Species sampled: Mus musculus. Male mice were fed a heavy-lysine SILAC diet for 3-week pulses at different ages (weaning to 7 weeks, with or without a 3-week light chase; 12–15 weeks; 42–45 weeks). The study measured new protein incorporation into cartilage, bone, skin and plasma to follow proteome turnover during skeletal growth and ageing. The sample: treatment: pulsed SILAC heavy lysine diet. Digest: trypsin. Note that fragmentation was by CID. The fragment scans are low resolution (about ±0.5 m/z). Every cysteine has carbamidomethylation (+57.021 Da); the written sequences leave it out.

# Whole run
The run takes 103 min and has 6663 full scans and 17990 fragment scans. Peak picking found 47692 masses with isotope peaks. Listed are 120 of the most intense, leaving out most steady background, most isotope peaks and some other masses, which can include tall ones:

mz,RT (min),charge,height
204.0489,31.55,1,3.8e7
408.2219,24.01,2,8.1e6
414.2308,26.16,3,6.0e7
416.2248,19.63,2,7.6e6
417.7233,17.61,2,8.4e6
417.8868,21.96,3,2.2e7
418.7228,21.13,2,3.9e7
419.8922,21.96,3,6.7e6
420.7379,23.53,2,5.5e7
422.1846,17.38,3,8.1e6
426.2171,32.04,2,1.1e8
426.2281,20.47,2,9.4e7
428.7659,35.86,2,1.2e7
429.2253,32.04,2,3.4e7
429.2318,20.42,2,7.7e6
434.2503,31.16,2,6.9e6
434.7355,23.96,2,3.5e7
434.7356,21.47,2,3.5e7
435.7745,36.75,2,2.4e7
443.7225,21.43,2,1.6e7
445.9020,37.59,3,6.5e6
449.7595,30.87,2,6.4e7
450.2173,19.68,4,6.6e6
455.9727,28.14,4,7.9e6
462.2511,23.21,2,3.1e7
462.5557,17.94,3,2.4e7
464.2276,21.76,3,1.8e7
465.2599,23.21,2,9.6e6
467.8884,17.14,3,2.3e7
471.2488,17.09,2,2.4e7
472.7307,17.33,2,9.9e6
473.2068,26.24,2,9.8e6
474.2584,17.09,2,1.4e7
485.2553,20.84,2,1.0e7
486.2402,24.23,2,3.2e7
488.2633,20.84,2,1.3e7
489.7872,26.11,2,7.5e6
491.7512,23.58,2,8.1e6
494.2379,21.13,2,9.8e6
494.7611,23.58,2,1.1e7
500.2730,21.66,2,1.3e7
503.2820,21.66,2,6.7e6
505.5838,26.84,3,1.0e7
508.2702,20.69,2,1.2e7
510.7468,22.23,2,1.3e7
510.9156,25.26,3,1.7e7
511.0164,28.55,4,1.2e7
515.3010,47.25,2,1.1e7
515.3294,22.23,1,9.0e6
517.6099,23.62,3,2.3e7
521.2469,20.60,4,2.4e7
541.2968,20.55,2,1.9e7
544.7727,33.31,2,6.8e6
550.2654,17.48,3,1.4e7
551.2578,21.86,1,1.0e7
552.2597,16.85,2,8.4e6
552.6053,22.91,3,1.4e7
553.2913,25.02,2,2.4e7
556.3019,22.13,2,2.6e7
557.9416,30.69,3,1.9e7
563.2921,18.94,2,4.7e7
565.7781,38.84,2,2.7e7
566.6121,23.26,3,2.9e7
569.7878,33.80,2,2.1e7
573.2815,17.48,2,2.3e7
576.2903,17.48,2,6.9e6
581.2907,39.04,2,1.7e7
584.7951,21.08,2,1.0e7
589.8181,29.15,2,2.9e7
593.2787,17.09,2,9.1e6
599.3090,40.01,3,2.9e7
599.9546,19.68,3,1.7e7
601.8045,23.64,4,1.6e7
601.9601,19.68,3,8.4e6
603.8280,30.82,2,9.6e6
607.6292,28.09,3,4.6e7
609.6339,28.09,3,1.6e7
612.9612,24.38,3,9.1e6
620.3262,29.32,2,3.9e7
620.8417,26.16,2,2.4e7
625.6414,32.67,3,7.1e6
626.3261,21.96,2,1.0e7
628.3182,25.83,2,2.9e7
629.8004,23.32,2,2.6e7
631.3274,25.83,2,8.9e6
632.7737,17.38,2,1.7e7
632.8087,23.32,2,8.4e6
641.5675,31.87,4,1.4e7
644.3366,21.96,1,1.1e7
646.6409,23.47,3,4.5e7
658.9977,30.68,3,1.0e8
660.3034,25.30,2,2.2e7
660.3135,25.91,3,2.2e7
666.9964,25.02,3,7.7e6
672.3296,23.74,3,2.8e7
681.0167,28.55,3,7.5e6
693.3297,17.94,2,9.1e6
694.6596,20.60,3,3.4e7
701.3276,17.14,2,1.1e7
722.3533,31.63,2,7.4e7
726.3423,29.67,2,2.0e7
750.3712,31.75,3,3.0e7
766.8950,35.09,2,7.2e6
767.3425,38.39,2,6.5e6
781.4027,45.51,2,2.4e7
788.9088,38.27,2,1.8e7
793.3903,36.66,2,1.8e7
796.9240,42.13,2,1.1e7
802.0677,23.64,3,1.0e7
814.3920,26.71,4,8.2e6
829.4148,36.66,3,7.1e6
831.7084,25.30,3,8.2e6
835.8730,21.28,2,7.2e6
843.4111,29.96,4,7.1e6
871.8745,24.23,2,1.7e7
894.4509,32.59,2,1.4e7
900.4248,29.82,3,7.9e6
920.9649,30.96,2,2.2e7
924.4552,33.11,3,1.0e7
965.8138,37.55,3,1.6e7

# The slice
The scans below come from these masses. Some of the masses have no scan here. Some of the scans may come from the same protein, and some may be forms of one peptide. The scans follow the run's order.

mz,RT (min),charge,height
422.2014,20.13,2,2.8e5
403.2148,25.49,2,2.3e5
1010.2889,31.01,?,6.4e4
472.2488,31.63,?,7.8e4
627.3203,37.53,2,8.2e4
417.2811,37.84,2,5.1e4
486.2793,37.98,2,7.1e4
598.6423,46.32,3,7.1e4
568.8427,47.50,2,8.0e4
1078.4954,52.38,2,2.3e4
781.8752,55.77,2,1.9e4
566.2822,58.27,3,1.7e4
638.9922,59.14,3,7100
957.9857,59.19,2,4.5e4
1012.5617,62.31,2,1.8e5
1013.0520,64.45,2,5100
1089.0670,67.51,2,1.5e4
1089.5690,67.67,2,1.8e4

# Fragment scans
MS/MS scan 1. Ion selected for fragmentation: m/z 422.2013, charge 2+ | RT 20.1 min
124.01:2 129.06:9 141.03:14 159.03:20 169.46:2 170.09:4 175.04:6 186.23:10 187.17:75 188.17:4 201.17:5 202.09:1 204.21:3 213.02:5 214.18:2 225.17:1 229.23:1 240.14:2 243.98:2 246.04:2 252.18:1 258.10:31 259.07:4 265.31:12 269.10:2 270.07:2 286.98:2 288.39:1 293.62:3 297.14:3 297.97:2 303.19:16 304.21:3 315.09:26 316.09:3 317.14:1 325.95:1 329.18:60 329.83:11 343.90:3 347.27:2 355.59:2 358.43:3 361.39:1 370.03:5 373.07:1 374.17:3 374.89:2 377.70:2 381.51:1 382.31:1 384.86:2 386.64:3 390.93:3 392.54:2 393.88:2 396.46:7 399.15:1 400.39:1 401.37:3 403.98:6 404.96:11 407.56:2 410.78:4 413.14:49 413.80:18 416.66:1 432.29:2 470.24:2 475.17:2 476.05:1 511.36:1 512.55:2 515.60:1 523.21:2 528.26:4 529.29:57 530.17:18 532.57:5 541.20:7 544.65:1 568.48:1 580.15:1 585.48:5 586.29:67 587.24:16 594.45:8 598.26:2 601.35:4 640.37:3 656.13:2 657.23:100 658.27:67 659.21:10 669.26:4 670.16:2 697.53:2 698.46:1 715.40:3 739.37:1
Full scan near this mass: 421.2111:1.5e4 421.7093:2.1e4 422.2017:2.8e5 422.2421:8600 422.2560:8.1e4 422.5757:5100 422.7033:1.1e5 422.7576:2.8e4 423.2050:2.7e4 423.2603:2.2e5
Sequence: GAEGPEQR
Match confidence: 90%
Close rivals: GEAGPEQR (prob. 5%)
Two adjacent residues could be the other way round.
Fragment ions, taking the likeliest candidate: 129.06 [b2] | 175.04 [y1] | 240.14 [b3-H2O] | 258.10 [b3] | 265.31 [y4++] | 297.14 [b4-H2O] | 303.19 [y2] | 315.09 [b4] | 413.14 [precursor-H2O++] | 432.29 [y3] | 529.29 [y4] | 530.17 [y4 isotope] | 541.20 [b6] | 586.29 [y5] | 587.24 [y5 isotope] | 669.26 [b7] | 715.40 [y6]

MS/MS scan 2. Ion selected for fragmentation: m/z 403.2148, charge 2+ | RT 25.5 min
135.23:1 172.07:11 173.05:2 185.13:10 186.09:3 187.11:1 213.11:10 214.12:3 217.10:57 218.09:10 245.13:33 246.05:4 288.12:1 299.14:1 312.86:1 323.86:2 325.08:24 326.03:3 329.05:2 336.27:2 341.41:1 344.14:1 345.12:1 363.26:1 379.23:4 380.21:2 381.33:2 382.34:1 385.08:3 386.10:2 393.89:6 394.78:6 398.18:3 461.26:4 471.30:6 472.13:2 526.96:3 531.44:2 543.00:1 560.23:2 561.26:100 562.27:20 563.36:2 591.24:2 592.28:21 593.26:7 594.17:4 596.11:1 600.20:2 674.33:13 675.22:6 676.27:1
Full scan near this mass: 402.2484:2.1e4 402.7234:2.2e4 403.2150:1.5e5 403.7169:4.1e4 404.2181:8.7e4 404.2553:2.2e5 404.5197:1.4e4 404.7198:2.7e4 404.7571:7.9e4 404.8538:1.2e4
Sequence: MIYASSK(+6)
Match confidence: 90%
Fragment ions: 217.10 [a2] | 245.13 [b2] | 398.18 [y4] | 461.26 [b4-H2O] | 561.26 [y5] | 562.27 [y5 isotope] | 674.33 [y6] | 675.22 [y6 isotope]

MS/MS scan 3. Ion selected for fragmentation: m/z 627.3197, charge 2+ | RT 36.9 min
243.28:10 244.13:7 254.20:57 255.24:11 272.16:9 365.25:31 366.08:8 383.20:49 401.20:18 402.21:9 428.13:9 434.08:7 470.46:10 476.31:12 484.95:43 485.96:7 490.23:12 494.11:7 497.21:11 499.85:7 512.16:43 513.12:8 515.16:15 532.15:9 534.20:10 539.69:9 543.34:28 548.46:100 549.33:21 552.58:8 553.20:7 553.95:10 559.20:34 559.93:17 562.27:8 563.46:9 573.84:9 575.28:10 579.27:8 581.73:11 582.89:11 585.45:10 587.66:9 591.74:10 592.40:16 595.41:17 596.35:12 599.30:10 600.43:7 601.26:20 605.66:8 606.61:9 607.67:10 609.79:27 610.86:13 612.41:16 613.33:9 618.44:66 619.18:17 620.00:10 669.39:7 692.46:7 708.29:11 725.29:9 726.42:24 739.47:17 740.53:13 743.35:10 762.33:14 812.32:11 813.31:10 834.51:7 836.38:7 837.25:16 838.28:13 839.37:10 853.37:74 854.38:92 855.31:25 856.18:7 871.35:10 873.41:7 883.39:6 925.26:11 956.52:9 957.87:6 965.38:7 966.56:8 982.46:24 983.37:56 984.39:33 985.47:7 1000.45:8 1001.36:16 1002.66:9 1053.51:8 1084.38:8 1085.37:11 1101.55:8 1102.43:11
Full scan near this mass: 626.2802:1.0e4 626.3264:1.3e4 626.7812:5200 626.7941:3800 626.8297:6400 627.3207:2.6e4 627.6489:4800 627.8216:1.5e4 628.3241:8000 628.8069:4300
Sequence: ASLENNLEETK(+6)
Match confidence: 99%
Fragment ions: 254.20 [y2] | 272.16 [b3] | 383.20 [y3] | 401.20 [b4] | 497.21 [b5-H2O] | 512.16 [y4] | 513.12 [y4 isotope] | 515.16 [b5] | 548.46 [y9++] | 591.74 [y10++] | 618.44 [precursor-H2O++] | 725.29 [b7-NH3] | 739.47 [y6] | 836.38 [y7-NH3] | 853.37 [y7] | 854.38 [b8-NH3] | 855.31 [b8-NH3 isotope] | 871.35 [b8] | 965.38 [y8-NH3] | 982.46 [y8 or b9-H2O] | 983.37 [b9-NH3] | 984.39 [b9-NH3 isotope] | 1000.45 [b9] | 1084.38 [b10-NH3] | 1101.55 [b10]

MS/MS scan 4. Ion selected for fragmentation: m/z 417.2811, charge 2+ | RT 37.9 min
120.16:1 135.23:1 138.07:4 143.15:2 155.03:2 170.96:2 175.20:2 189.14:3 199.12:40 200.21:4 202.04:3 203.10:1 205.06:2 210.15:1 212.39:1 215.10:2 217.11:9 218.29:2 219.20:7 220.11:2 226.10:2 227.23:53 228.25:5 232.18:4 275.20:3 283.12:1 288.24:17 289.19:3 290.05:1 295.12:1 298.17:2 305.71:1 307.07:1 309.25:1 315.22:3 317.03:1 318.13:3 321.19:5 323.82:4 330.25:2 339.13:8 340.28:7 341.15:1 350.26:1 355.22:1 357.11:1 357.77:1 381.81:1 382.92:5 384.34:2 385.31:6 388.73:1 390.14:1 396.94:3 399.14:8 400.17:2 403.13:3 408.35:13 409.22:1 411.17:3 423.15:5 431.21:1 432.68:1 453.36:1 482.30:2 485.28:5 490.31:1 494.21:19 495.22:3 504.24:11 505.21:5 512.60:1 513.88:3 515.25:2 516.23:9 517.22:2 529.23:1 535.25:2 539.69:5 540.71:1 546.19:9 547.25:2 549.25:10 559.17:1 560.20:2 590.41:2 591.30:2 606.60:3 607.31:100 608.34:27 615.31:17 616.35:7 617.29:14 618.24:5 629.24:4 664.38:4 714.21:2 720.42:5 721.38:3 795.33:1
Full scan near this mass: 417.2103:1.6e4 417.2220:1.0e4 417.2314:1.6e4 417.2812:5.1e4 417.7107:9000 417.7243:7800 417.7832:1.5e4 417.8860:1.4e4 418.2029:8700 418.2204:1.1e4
Sequence: ILLAVNGK(+6)
Match confidence: 50%
Close rivals: IILAVNGK(+6) (prob. 50%)
The I/L forms fit the peaks equally well.
Fragment ions, taking the likeliest candidate: 199.12 [a2] | 227.23 [b2] | 408.35 [precursor-H2O++] | 411.17 [b4] | 423.15 [y4] | 494.21 [y5] | 495.22 [y5 isotope] | 607.31 [y6] | 608.34 [y6 isotope] | 664.38 [b7-NH3] | 720.42 [y7] | 721.38 [y7 isotope]

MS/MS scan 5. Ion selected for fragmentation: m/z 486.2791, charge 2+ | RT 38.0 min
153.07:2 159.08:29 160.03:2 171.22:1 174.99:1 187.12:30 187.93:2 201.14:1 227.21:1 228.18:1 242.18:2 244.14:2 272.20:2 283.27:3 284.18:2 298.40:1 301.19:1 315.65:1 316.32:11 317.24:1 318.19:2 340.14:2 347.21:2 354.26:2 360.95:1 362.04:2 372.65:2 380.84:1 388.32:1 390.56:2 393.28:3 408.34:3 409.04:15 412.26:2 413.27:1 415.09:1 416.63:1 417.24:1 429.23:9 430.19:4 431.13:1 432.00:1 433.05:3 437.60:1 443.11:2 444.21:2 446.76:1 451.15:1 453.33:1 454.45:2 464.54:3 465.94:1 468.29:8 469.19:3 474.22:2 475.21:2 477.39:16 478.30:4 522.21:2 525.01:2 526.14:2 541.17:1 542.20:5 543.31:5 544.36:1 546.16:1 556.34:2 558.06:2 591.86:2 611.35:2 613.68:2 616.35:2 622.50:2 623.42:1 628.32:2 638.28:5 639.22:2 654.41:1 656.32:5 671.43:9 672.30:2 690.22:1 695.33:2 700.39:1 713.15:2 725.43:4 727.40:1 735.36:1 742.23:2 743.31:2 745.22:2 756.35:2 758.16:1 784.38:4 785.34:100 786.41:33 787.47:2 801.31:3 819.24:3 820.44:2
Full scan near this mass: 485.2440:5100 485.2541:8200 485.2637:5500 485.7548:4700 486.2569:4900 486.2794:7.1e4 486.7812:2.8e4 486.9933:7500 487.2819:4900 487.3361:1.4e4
Sequence: SVNELIYK(+6)
Match confidence: 99%
Fragment ions: 153.07 [y1] | 159.08 [a2] | 187.12 [b2] | 316.32 [y2] | 393.28 [y6++] | 429.23 [y3] | 477.39 [precursor-H2O++] | 542.20 [y4] | 638.28 [b6-H2O] | 639.22 [b6-H2O isotope] | 656.32 [b6] | 671.43 [y5] | 672.30 [y5 isotope] | 785.34 [y6] | 786.41 [y6 isotope] | 801.31 [b7-H2O]

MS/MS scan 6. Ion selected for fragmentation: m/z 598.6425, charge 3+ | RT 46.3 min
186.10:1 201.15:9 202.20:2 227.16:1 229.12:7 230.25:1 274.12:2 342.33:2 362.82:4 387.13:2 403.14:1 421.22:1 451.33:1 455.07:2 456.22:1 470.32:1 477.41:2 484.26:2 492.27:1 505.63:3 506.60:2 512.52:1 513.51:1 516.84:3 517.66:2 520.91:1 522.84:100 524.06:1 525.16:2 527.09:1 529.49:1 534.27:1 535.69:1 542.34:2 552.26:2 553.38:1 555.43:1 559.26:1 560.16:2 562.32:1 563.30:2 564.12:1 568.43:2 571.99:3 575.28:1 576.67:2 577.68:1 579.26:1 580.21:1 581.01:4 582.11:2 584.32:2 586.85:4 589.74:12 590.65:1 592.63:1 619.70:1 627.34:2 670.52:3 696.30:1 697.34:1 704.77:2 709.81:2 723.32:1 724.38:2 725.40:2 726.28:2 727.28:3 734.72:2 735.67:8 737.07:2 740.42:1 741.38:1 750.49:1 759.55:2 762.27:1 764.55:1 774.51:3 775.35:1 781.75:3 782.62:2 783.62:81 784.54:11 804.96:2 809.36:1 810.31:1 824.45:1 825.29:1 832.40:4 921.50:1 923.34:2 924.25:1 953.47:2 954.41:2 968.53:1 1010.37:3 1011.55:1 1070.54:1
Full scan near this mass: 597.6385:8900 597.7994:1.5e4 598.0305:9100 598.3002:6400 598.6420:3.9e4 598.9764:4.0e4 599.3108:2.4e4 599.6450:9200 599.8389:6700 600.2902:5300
Sequence: DLPETLNELHLDHNK(+6)
Match confidence: 90%
Fragment ions: 201.15 [a2] | 229.12 [b2] | 455.07 [b4] | 522.84 [y13+++] | 670.52 [y11++] | 783.62 [y13++]

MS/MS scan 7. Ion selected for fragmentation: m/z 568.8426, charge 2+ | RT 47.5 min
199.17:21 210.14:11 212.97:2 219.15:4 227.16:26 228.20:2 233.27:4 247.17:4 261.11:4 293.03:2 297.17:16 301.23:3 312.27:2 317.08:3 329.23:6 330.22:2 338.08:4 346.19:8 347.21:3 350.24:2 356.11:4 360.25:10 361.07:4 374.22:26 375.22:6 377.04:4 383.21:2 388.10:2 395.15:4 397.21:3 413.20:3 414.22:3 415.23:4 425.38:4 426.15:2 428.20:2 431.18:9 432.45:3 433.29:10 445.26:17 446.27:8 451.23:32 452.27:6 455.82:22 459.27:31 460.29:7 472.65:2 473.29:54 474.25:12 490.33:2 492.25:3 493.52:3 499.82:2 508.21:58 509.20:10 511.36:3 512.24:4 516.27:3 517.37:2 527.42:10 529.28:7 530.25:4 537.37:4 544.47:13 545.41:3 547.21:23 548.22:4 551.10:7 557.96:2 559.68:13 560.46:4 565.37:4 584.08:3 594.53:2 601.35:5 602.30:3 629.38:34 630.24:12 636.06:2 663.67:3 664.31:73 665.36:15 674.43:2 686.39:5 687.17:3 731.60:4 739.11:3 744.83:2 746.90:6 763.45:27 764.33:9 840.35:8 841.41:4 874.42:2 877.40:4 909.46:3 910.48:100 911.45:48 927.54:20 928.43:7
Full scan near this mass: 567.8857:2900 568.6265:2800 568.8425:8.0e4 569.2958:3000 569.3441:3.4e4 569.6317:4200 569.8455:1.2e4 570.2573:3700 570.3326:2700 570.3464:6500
Sequence: IIFVVGGPGSGK(+6)
Match confidence: 99%
Fragment ions: 199.17 [a2] | 210.14 [y2] | 227.16 [b2] | 297.17 [y3] | 346.19 [a3] | 374.22 [b3] | 375.22 [b3 isotope] | 433.29 [y5-H2O] | 445.26 [a4] | 451.23 [y5] | 452.27 [y5 isotope] | 455.82 [y10++] | 473.29 [b4] | 474.25 [b4 isotope] | 490.33 [y6-H2O] | 508.21 [y6] | 509.20 [y6 isotope] | 547.21 [y7-H2O] | 559.68 [precursor-H2O++] | 565.37 [y7] | 629.38 [b6] | 630.24 [b6 isotope] | 664.31 [y8] | 665.36 [y8 isotope] | 686.39 [b7] | 763.45 [y9] | 764.33 [y9 isotope] | 840.35 [b9] | 841.41 [b9 isotope] | 909.46 [b10-H2O] | 910.48 [y10] | 911.45 [y10 isotope] | 927.54 [b10] | 928.43 [b10 isotope]

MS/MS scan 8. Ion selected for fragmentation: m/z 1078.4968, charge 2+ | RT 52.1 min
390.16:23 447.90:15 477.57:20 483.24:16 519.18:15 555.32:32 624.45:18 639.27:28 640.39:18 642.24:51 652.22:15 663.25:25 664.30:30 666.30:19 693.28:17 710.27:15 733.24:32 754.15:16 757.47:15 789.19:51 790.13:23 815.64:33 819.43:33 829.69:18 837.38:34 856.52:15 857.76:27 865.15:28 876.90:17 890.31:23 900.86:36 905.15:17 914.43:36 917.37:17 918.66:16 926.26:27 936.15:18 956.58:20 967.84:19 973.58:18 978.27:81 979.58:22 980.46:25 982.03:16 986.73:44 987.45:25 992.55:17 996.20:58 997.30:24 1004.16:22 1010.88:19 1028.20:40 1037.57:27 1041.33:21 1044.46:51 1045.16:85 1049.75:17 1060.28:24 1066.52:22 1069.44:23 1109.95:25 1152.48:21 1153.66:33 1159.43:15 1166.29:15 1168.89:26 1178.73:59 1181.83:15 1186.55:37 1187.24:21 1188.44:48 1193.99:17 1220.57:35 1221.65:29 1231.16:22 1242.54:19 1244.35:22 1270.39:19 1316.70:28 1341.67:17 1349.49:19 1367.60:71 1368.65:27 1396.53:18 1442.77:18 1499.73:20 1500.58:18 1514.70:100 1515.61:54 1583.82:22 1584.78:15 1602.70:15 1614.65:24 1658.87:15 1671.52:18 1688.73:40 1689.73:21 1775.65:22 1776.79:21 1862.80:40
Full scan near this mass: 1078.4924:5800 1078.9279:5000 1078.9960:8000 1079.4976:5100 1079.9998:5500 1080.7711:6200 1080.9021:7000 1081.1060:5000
Sequence: LLEGEDAHLSSSQFSSSSQF
Match confidence: 99%
Fragment ions: 555.32 [y5] | 639.27 [b6-H2O] | 642.24 [y6] | 710.27 [b7-H2O] | 789.19 [y7] | 790.13 [y7 isotope] | 837.38 [a8] | 900.86 [y17++] | 917.37 [y8] | 996.20 [b19++] | 1069.44 [precursor-H2O++] | 1152.48 [b11] | 1367.60 [b13] | 1368.65 [b13 isotope] | 1499.73 [y14] | 1500.58 [y14 isotope] | 1514.70 [b14] | 1515.61 [b14 isotope] | 1614.65 [y15] | 1688.73 [b16] | 1689.73 [b16 isotope] | 1775.65 [b17] | 1776.79 [b17 isotope] | 1862.80 [b18]

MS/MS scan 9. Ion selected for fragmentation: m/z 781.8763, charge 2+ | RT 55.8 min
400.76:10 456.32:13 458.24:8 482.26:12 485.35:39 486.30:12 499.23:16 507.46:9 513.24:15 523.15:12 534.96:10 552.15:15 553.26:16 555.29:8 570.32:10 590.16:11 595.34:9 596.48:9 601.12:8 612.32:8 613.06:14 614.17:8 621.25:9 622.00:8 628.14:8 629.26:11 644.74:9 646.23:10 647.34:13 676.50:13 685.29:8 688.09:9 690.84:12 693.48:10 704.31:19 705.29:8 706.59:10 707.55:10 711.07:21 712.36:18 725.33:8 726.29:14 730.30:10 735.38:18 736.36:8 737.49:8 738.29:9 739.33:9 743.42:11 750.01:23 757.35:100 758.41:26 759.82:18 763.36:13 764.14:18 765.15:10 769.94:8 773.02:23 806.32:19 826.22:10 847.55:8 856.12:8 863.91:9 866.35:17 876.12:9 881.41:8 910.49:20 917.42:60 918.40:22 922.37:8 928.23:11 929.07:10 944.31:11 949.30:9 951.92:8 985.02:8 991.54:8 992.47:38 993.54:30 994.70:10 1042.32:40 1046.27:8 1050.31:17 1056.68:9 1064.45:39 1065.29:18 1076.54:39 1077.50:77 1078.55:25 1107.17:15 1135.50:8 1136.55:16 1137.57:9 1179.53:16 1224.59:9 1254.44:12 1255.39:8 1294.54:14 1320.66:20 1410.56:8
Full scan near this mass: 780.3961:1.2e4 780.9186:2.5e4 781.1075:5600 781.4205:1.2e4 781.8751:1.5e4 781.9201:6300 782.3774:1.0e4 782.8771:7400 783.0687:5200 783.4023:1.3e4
Sequence: VGINDFCP(ox)MGFGVK(+6)
Match confidence: 60%
Close rivals: VGINDFCPM(ox)GFGVK(+6) (prob. 40%)
These differ only in where the modification sits.
Fragment ions, taking the likeliest candidate: 456.32 [y4] | 482.26 [b5-NH3] | 499.23 [b5] | 513.24 [y5] | 628.14 [b6-H2O] | 629.26 [b6-NH3] | 646.23 [b6] | 757.35 [y7] | 758.41 [y7 isotope] | 773.02 [precursor-H2O++] | 806.32 [b7] | 917.42 [y8] | 918.40 [y8 isotope] | 1050.31 [b9] | 1064.45 [y9] | 1065.29 [y9 isotope] | 1179.53 [y10] | 1254.44 [b11] | 1255.39 [b11 isotope] | 1294.54 [b12-NH3] | 1410.56 [b13]

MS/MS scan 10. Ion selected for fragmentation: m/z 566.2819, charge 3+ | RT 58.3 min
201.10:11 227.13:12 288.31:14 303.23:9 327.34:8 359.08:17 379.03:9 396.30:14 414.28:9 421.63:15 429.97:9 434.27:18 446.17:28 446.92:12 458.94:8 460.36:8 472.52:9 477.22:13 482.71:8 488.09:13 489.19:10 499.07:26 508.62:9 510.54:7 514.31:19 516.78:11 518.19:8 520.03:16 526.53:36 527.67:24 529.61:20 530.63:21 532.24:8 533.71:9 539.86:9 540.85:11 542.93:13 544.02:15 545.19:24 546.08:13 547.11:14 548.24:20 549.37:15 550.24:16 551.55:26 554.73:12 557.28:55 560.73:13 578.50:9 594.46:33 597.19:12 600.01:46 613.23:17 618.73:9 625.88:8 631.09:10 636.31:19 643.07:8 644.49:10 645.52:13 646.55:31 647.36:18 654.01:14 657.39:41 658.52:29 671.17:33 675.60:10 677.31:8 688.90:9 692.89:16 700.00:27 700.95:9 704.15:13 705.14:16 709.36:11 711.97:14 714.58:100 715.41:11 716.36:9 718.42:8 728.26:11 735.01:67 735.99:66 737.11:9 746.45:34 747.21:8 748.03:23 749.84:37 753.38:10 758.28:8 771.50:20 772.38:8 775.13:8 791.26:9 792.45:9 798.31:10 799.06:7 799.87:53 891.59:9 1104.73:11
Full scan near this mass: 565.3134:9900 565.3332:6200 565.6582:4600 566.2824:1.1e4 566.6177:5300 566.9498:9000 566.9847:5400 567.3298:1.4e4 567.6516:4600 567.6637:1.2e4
Sequence: VGINDFCPMGFGVKR
Match confidence: 98%
Fragment ions: 303.23 [y2] | 446.17 [y8++] | 526.53 [y9++] | 600.01 [y10++] | 646.55 [b6] | 657.39 [y11++] | 714.58 [y12++] | 799.87 [y14++] | 891.59 [y8]

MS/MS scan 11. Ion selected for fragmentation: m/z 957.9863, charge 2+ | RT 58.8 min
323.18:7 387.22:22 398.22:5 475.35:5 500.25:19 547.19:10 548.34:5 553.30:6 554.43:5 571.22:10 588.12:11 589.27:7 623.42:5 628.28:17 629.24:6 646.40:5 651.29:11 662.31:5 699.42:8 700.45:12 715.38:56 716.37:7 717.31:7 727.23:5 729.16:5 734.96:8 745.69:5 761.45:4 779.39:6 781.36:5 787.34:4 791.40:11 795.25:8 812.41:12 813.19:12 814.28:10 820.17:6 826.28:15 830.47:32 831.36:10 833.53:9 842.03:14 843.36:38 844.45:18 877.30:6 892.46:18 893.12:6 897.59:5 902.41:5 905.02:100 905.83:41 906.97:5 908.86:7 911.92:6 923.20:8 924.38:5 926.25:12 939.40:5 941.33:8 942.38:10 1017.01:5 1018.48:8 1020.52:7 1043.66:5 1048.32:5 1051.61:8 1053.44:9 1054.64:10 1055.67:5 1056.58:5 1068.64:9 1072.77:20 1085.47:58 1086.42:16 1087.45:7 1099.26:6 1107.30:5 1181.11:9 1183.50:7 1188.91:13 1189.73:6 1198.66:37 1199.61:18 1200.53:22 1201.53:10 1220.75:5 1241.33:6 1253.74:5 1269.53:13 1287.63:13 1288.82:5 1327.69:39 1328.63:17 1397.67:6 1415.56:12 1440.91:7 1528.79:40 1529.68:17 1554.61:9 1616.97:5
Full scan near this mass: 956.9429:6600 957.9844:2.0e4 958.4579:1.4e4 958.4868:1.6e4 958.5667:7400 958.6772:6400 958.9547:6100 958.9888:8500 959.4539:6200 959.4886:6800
Sequence: TMQNLEIELQSQLSM(ox)K(+6)
Match confidence: 99%
Fragment ions: 387.22 [y3] | 475.35 [b4] | 500.25 [y4] | 571.22 [b5-NH3] | 628.28 [y5] | 629.24 [y5 isotope] | 699.42 [b6-H2O] | 700.45 [b6-NH3] | 715.38 [y6] | 716.37 [y6 isotope] | 717.31 [b6] | 812.41 [b7-H2O] | 830.47 [b7] | 831.36 [b7 isotope] | 842.03 [y14++] | 843.36 [y7] | 844.45 [y7 isotope] | 939.40 [y8-NH3] | 942.38 [b8-NH3] | 1085.47 [y9] | 1086.42 [y9 isotope] | 1183.50 [b10-NH3] | 1198.66 [y10] | 1199.61 [y10 isotope] | 1200.53 [b10] | 1201.53 [b10 isotope] | 1269.53 [b11-H2O] | 1287.63 [b11] | 1288.82 [b11 isotope] | 1327.69 [y11] | 1328.63 [y11 isotope] | 1397.67 [b12-H2O] | 1415.56 [b12] | 1440.91 [y12] | 1528.79 [b13] | 1529.68 [b13 isotope]

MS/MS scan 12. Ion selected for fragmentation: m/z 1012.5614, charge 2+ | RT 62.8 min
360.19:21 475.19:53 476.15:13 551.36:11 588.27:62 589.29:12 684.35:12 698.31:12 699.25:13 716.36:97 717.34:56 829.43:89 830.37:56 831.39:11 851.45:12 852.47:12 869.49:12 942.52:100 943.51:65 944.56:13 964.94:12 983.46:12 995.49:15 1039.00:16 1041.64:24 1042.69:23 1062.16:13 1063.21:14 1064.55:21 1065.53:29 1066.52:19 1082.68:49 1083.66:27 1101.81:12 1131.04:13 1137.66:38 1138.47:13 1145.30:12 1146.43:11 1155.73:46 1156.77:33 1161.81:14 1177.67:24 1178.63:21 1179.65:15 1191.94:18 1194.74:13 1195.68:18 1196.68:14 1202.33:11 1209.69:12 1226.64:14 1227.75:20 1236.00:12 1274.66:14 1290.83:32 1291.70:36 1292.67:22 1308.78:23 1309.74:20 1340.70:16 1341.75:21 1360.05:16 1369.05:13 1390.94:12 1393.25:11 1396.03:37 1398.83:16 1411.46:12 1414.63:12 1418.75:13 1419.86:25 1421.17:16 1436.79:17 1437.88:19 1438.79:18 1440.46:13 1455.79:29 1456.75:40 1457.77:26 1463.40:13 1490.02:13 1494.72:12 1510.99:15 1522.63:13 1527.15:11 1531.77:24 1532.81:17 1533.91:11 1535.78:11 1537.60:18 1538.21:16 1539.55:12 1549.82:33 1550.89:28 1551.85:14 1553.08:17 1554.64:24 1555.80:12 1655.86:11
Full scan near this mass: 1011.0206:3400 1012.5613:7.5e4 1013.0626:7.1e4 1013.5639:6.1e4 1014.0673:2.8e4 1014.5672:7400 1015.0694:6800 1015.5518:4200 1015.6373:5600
Sequence: ILAATVDNANVLLQIDNAR
Match confidence: 99%
Fragment ions: 360.19 [y3] | 475.19 [y4] | 476.15 [y4 isotope] | 551.36 [b6-H2O] | 588.27 [y5] | 589.29 [y5 isotope] | 684.35 [b7] | 698.31 [y6-H2O] | 716.36 [y6] | 717.34 [y6 isotope] | 829.43 [y7] | 830.37 [y7 isotope] | 851.45 [b9-H2O] | 869.49 [b9] | 942.52 [y8] | 943.51 [y8 isotope] | 983.46 [b10] | 1041.64 [y9] | 1064.55 [b11-H2O] | 1065.53 [b11-NH3] | 1066.52 [b11-NH3 isotope] | 1082.68 [b11] | 1083.66 [b11 isotope] | 1155.73 [y10] | 1156.77 [y10 isotope] | 1177.67 [b12-H2O] | 1195.68 [b12] | 1196.68 [b12 isotope] | 1226.64 [y11] | 1291.70 [b13-NH3] | 1292.67 [b13-NH3 isotope] | 1308.78 [b13] | 1309.74 [b13 isotope] | 1340.70 [y12] | 1418.75 [b14-H2O] | 1436.79 [b14] | 1437.88 [b14 isotope] | 1455.79 [y13] | 1531.77 [b15-H2O] | 1549.82 [b15] | 1550.89 [b15 isotope] | 1655.86 [y15]

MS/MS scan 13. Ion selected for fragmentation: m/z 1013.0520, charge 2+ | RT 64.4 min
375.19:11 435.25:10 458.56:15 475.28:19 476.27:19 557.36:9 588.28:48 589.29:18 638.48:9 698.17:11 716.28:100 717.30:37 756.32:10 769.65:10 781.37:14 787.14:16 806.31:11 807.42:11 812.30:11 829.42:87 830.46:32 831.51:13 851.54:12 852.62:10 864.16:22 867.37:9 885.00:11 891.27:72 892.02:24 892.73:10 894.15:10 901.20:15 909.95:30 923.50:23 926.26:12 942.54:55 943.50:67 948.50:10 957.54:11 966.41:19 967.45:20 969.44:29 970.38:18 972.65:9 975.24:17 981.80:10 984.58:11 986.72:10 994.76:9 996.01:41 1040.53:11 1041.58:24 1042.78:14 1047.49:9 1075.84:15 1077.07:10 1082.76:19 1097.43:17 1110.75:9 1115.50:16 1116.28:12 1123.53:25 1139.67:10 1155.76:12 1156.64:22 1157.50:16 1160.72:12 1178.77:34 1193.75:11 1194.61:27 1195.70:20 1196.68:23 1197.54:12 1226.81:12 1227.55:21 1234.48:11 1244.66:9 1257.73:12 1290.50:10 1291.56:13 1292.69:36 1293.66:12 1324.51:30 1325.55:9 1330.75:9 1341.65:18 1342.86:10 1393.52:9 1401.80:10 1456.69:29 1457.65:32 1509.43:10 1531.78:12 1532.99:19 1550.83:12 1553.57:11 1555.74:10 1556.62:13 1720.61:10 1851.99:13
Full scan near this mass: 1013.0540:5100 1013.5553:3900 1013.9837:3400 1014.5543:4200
Compared with scan 12, this peptide measures about 0.98 Da heavier. Recurring here: that scan's y4, y5, y6, y7, y8 and y9.
Sequence: ILAATVDNAN(deam)VLLQIDNAR
Match confidence: 90%
Close rivals: ILAATVDNANVLLQ(deam)IDNAR (prob. 5%)
These differ only in where the modification sits.
Fragment ions, taking the likeliest candidate: 475.28 [y4] | 588.28 [y5] | 589.29 [y5 isotope] | 716.28 [y6] | 717.30 [y6 isotope] | 781.37 [b8-NH3] | 829.42 [y7] | 830.46 [y7 isotope] | 942.54 [y8] | 966.41 [b10-H2O] | 967.45 [b10-NH3] | 984.58 [b10] | 1041.58 [y9] | 1042.78 [y9 isotope] | 1156.64 [y10] | 1157.50 [y10 isotope] | 1196.68 [b12] | 1197.54 [b12 isotope] | 1227.55 [y11] | 1292.69 [b13-NH3] | 1293.66 [b13-NH3 isotope] | 1341.65 [y12] | 1456.69 [y13] | 1457.65 [y13 isotope] | 1550.83 [b15] | 1555.74 [y14]

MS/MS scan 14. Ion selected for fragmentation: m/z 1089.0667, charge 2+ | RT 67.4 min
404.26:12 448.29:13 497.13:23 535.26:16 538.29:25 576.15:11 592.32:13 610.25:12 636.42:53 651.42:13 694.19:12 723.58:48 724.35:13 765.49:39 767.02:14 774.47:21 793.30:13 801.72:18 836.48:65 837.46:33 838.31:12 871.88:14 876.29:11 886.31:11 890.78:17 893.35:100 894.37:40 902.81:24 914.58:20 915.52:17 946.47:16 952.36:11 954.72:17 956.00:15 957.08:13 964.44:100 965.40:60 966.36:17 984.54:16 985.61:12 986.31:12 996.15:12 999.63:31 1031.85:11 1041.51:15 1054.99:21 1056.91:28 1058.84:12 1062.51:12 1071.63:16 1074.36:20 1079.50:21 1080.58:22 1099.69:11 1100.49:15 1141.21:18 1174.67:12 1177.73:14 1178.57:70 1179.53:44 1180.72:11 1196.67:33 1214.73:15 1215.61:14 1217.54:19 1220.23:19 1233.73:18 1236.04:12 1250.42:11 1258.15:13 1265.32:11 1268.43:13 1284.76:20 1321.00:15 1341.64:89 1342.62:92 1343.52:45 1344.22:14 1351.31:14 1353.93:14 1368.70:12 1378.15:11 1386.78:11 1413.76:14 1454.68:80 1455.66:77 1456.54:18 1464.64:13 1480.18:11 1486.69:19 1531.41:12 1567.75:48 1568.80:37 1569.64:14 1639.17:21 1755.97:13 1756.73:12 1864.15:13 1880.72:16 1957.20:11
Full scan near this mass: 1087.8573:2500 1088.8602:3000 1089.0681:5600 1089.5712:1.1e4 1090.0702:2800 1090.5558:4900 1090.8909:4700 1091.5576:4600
Sequence: IGQPTLLLYVDAGAETMTQR
Match confidence: 99%
Fragment ions: 404.26 [y3] | 497.13 [b5] | 535.26 [y4] | 592.32 [b6-H2O] | 610.25 [b6] | 636.42 [y5] | 723.58 [b7] | 765.49 [y6] | 836.48 [y7 or b8] | 893.35 [y8] | 894.37 [y8 isotope] | 946.47 [y9-H2O] | 964.44 [y9] | 965.40 [y9 isotope] | 999.63 [b9] | 1079.50 [y10] | 1178.57 [y11] | 1179.53 [y11 isotope] | 1196.67 [b11-NH3] | 1284.76 [b12] | 1341.64 [y12] | 1342.62 [y12 isotope] | 1454.68 [y13] | 1455.66 [y13 isotope] | 1567.75 [y14] | 1568.80 [y14 isotope] | 1755.97 [b17-H2O]

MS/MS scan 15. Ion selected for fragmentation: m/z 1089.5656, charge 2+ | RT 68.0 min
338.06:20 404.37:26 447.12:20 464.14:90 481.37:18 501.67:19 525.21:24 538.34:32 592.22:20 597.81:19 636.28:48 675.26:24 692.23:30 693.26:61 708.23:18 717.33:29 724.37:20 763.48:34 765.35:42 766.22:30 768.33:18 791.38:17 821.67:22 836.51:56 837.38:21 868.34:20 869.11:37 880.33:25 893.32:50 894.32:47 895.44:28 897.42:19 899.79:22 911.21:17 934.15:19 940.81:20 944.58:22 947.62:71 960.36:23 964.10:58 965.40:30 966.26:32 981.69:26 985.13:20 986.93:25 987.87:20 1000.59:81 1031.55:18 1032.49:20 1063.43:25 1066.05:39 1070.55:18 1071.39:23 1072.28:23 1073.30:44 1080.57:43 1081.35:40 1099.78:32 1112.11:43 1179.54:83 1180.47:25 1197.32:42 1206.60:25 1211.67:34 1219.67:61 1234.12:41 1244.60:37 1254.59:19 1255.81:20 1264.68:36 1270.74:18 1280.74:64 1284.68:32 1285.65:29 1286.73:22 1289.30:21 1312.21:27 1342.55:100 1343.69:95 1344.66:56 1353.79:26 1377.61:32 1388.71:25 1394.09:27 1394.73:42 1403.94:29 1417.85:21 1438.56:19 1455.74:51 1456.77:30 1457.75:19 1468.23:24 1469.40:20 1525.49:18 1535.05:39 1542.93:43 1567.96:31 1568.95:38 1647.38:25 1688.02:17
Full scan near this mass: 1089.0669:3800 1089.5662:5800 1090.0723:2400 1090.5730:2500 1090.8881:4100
Sequence: not identified

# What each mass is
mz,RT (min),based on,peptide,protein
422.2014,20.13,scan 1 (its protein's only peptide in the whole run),GAEGPEQR,Rb1cc1 (rests on one peptide)
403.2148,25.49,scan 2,MIYASSK(+6),Cfl1 (or a close relative)
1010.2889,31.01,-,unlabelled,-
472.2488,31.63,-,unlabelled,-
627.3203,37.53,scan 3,ASLENNLEETK(+6),Krt14 (or a close relative)
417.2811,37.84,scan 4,ILLAVNGK(+6) (I or L uncertain),Pgrmc2 (or a close relative)
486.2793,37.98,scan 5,SVNELIYK(+6),Rpl7
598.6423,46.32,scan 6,DLPETLNELHLDHNK(+6),Bgn
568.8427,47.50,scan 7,IIFVVGGPGSGK(+6),Ak1
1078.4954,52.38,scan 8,LLEGEDAHLSSSQFSSSSQF,Krt14 (or a close relative)
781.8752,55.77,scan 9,VGINDFCP(ox)MGFGVK(+6) (site uncertain),Bgn
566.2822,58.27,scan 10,VGINDFCPMGFGVKR,Bgn
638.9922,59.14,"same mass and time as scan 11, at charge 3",TMQNLEIELQSQLSM(ox)K(+6),Krt14 (or a close relative)
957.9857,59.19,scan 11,TMQNLEIELQSQLSM(ox)K(+6),Krt14 (or a close relative)
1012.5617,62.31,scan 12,ILAATVDNANVLLQIDNAR,Krt14 (or a close relative)
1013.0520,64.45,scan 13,ILAATVDNAN(deam)VLLQIDNAR (site uncertain),Krt14 (or a close relative)
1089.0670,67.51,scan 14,IGQPTLLLYVDAGAETMTQR,Ak1
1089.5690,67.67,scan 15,unlabelled,-

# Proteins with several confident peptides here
- Scans 3, 8, 11, 12 and 13: 4 peptides of Keratin, type I cytoskeletal 14 (Krt14, Q61781). These scans cover residues 182-200, 343-369 and 424-443 of its 484 residues.
- Scans 6, 9 and 10: 3 peptides of Biglycan (Bgn, P28653). These scans cover residues 227-241 and 316-330 of its 369 residues.
- Scans 7 and 14: 2 peptides of Adenylate kinase isoenzyme 1 (Ak1, Q9R0Y5). These scans cover residues 10-21 and 109-128 of its 194 residues.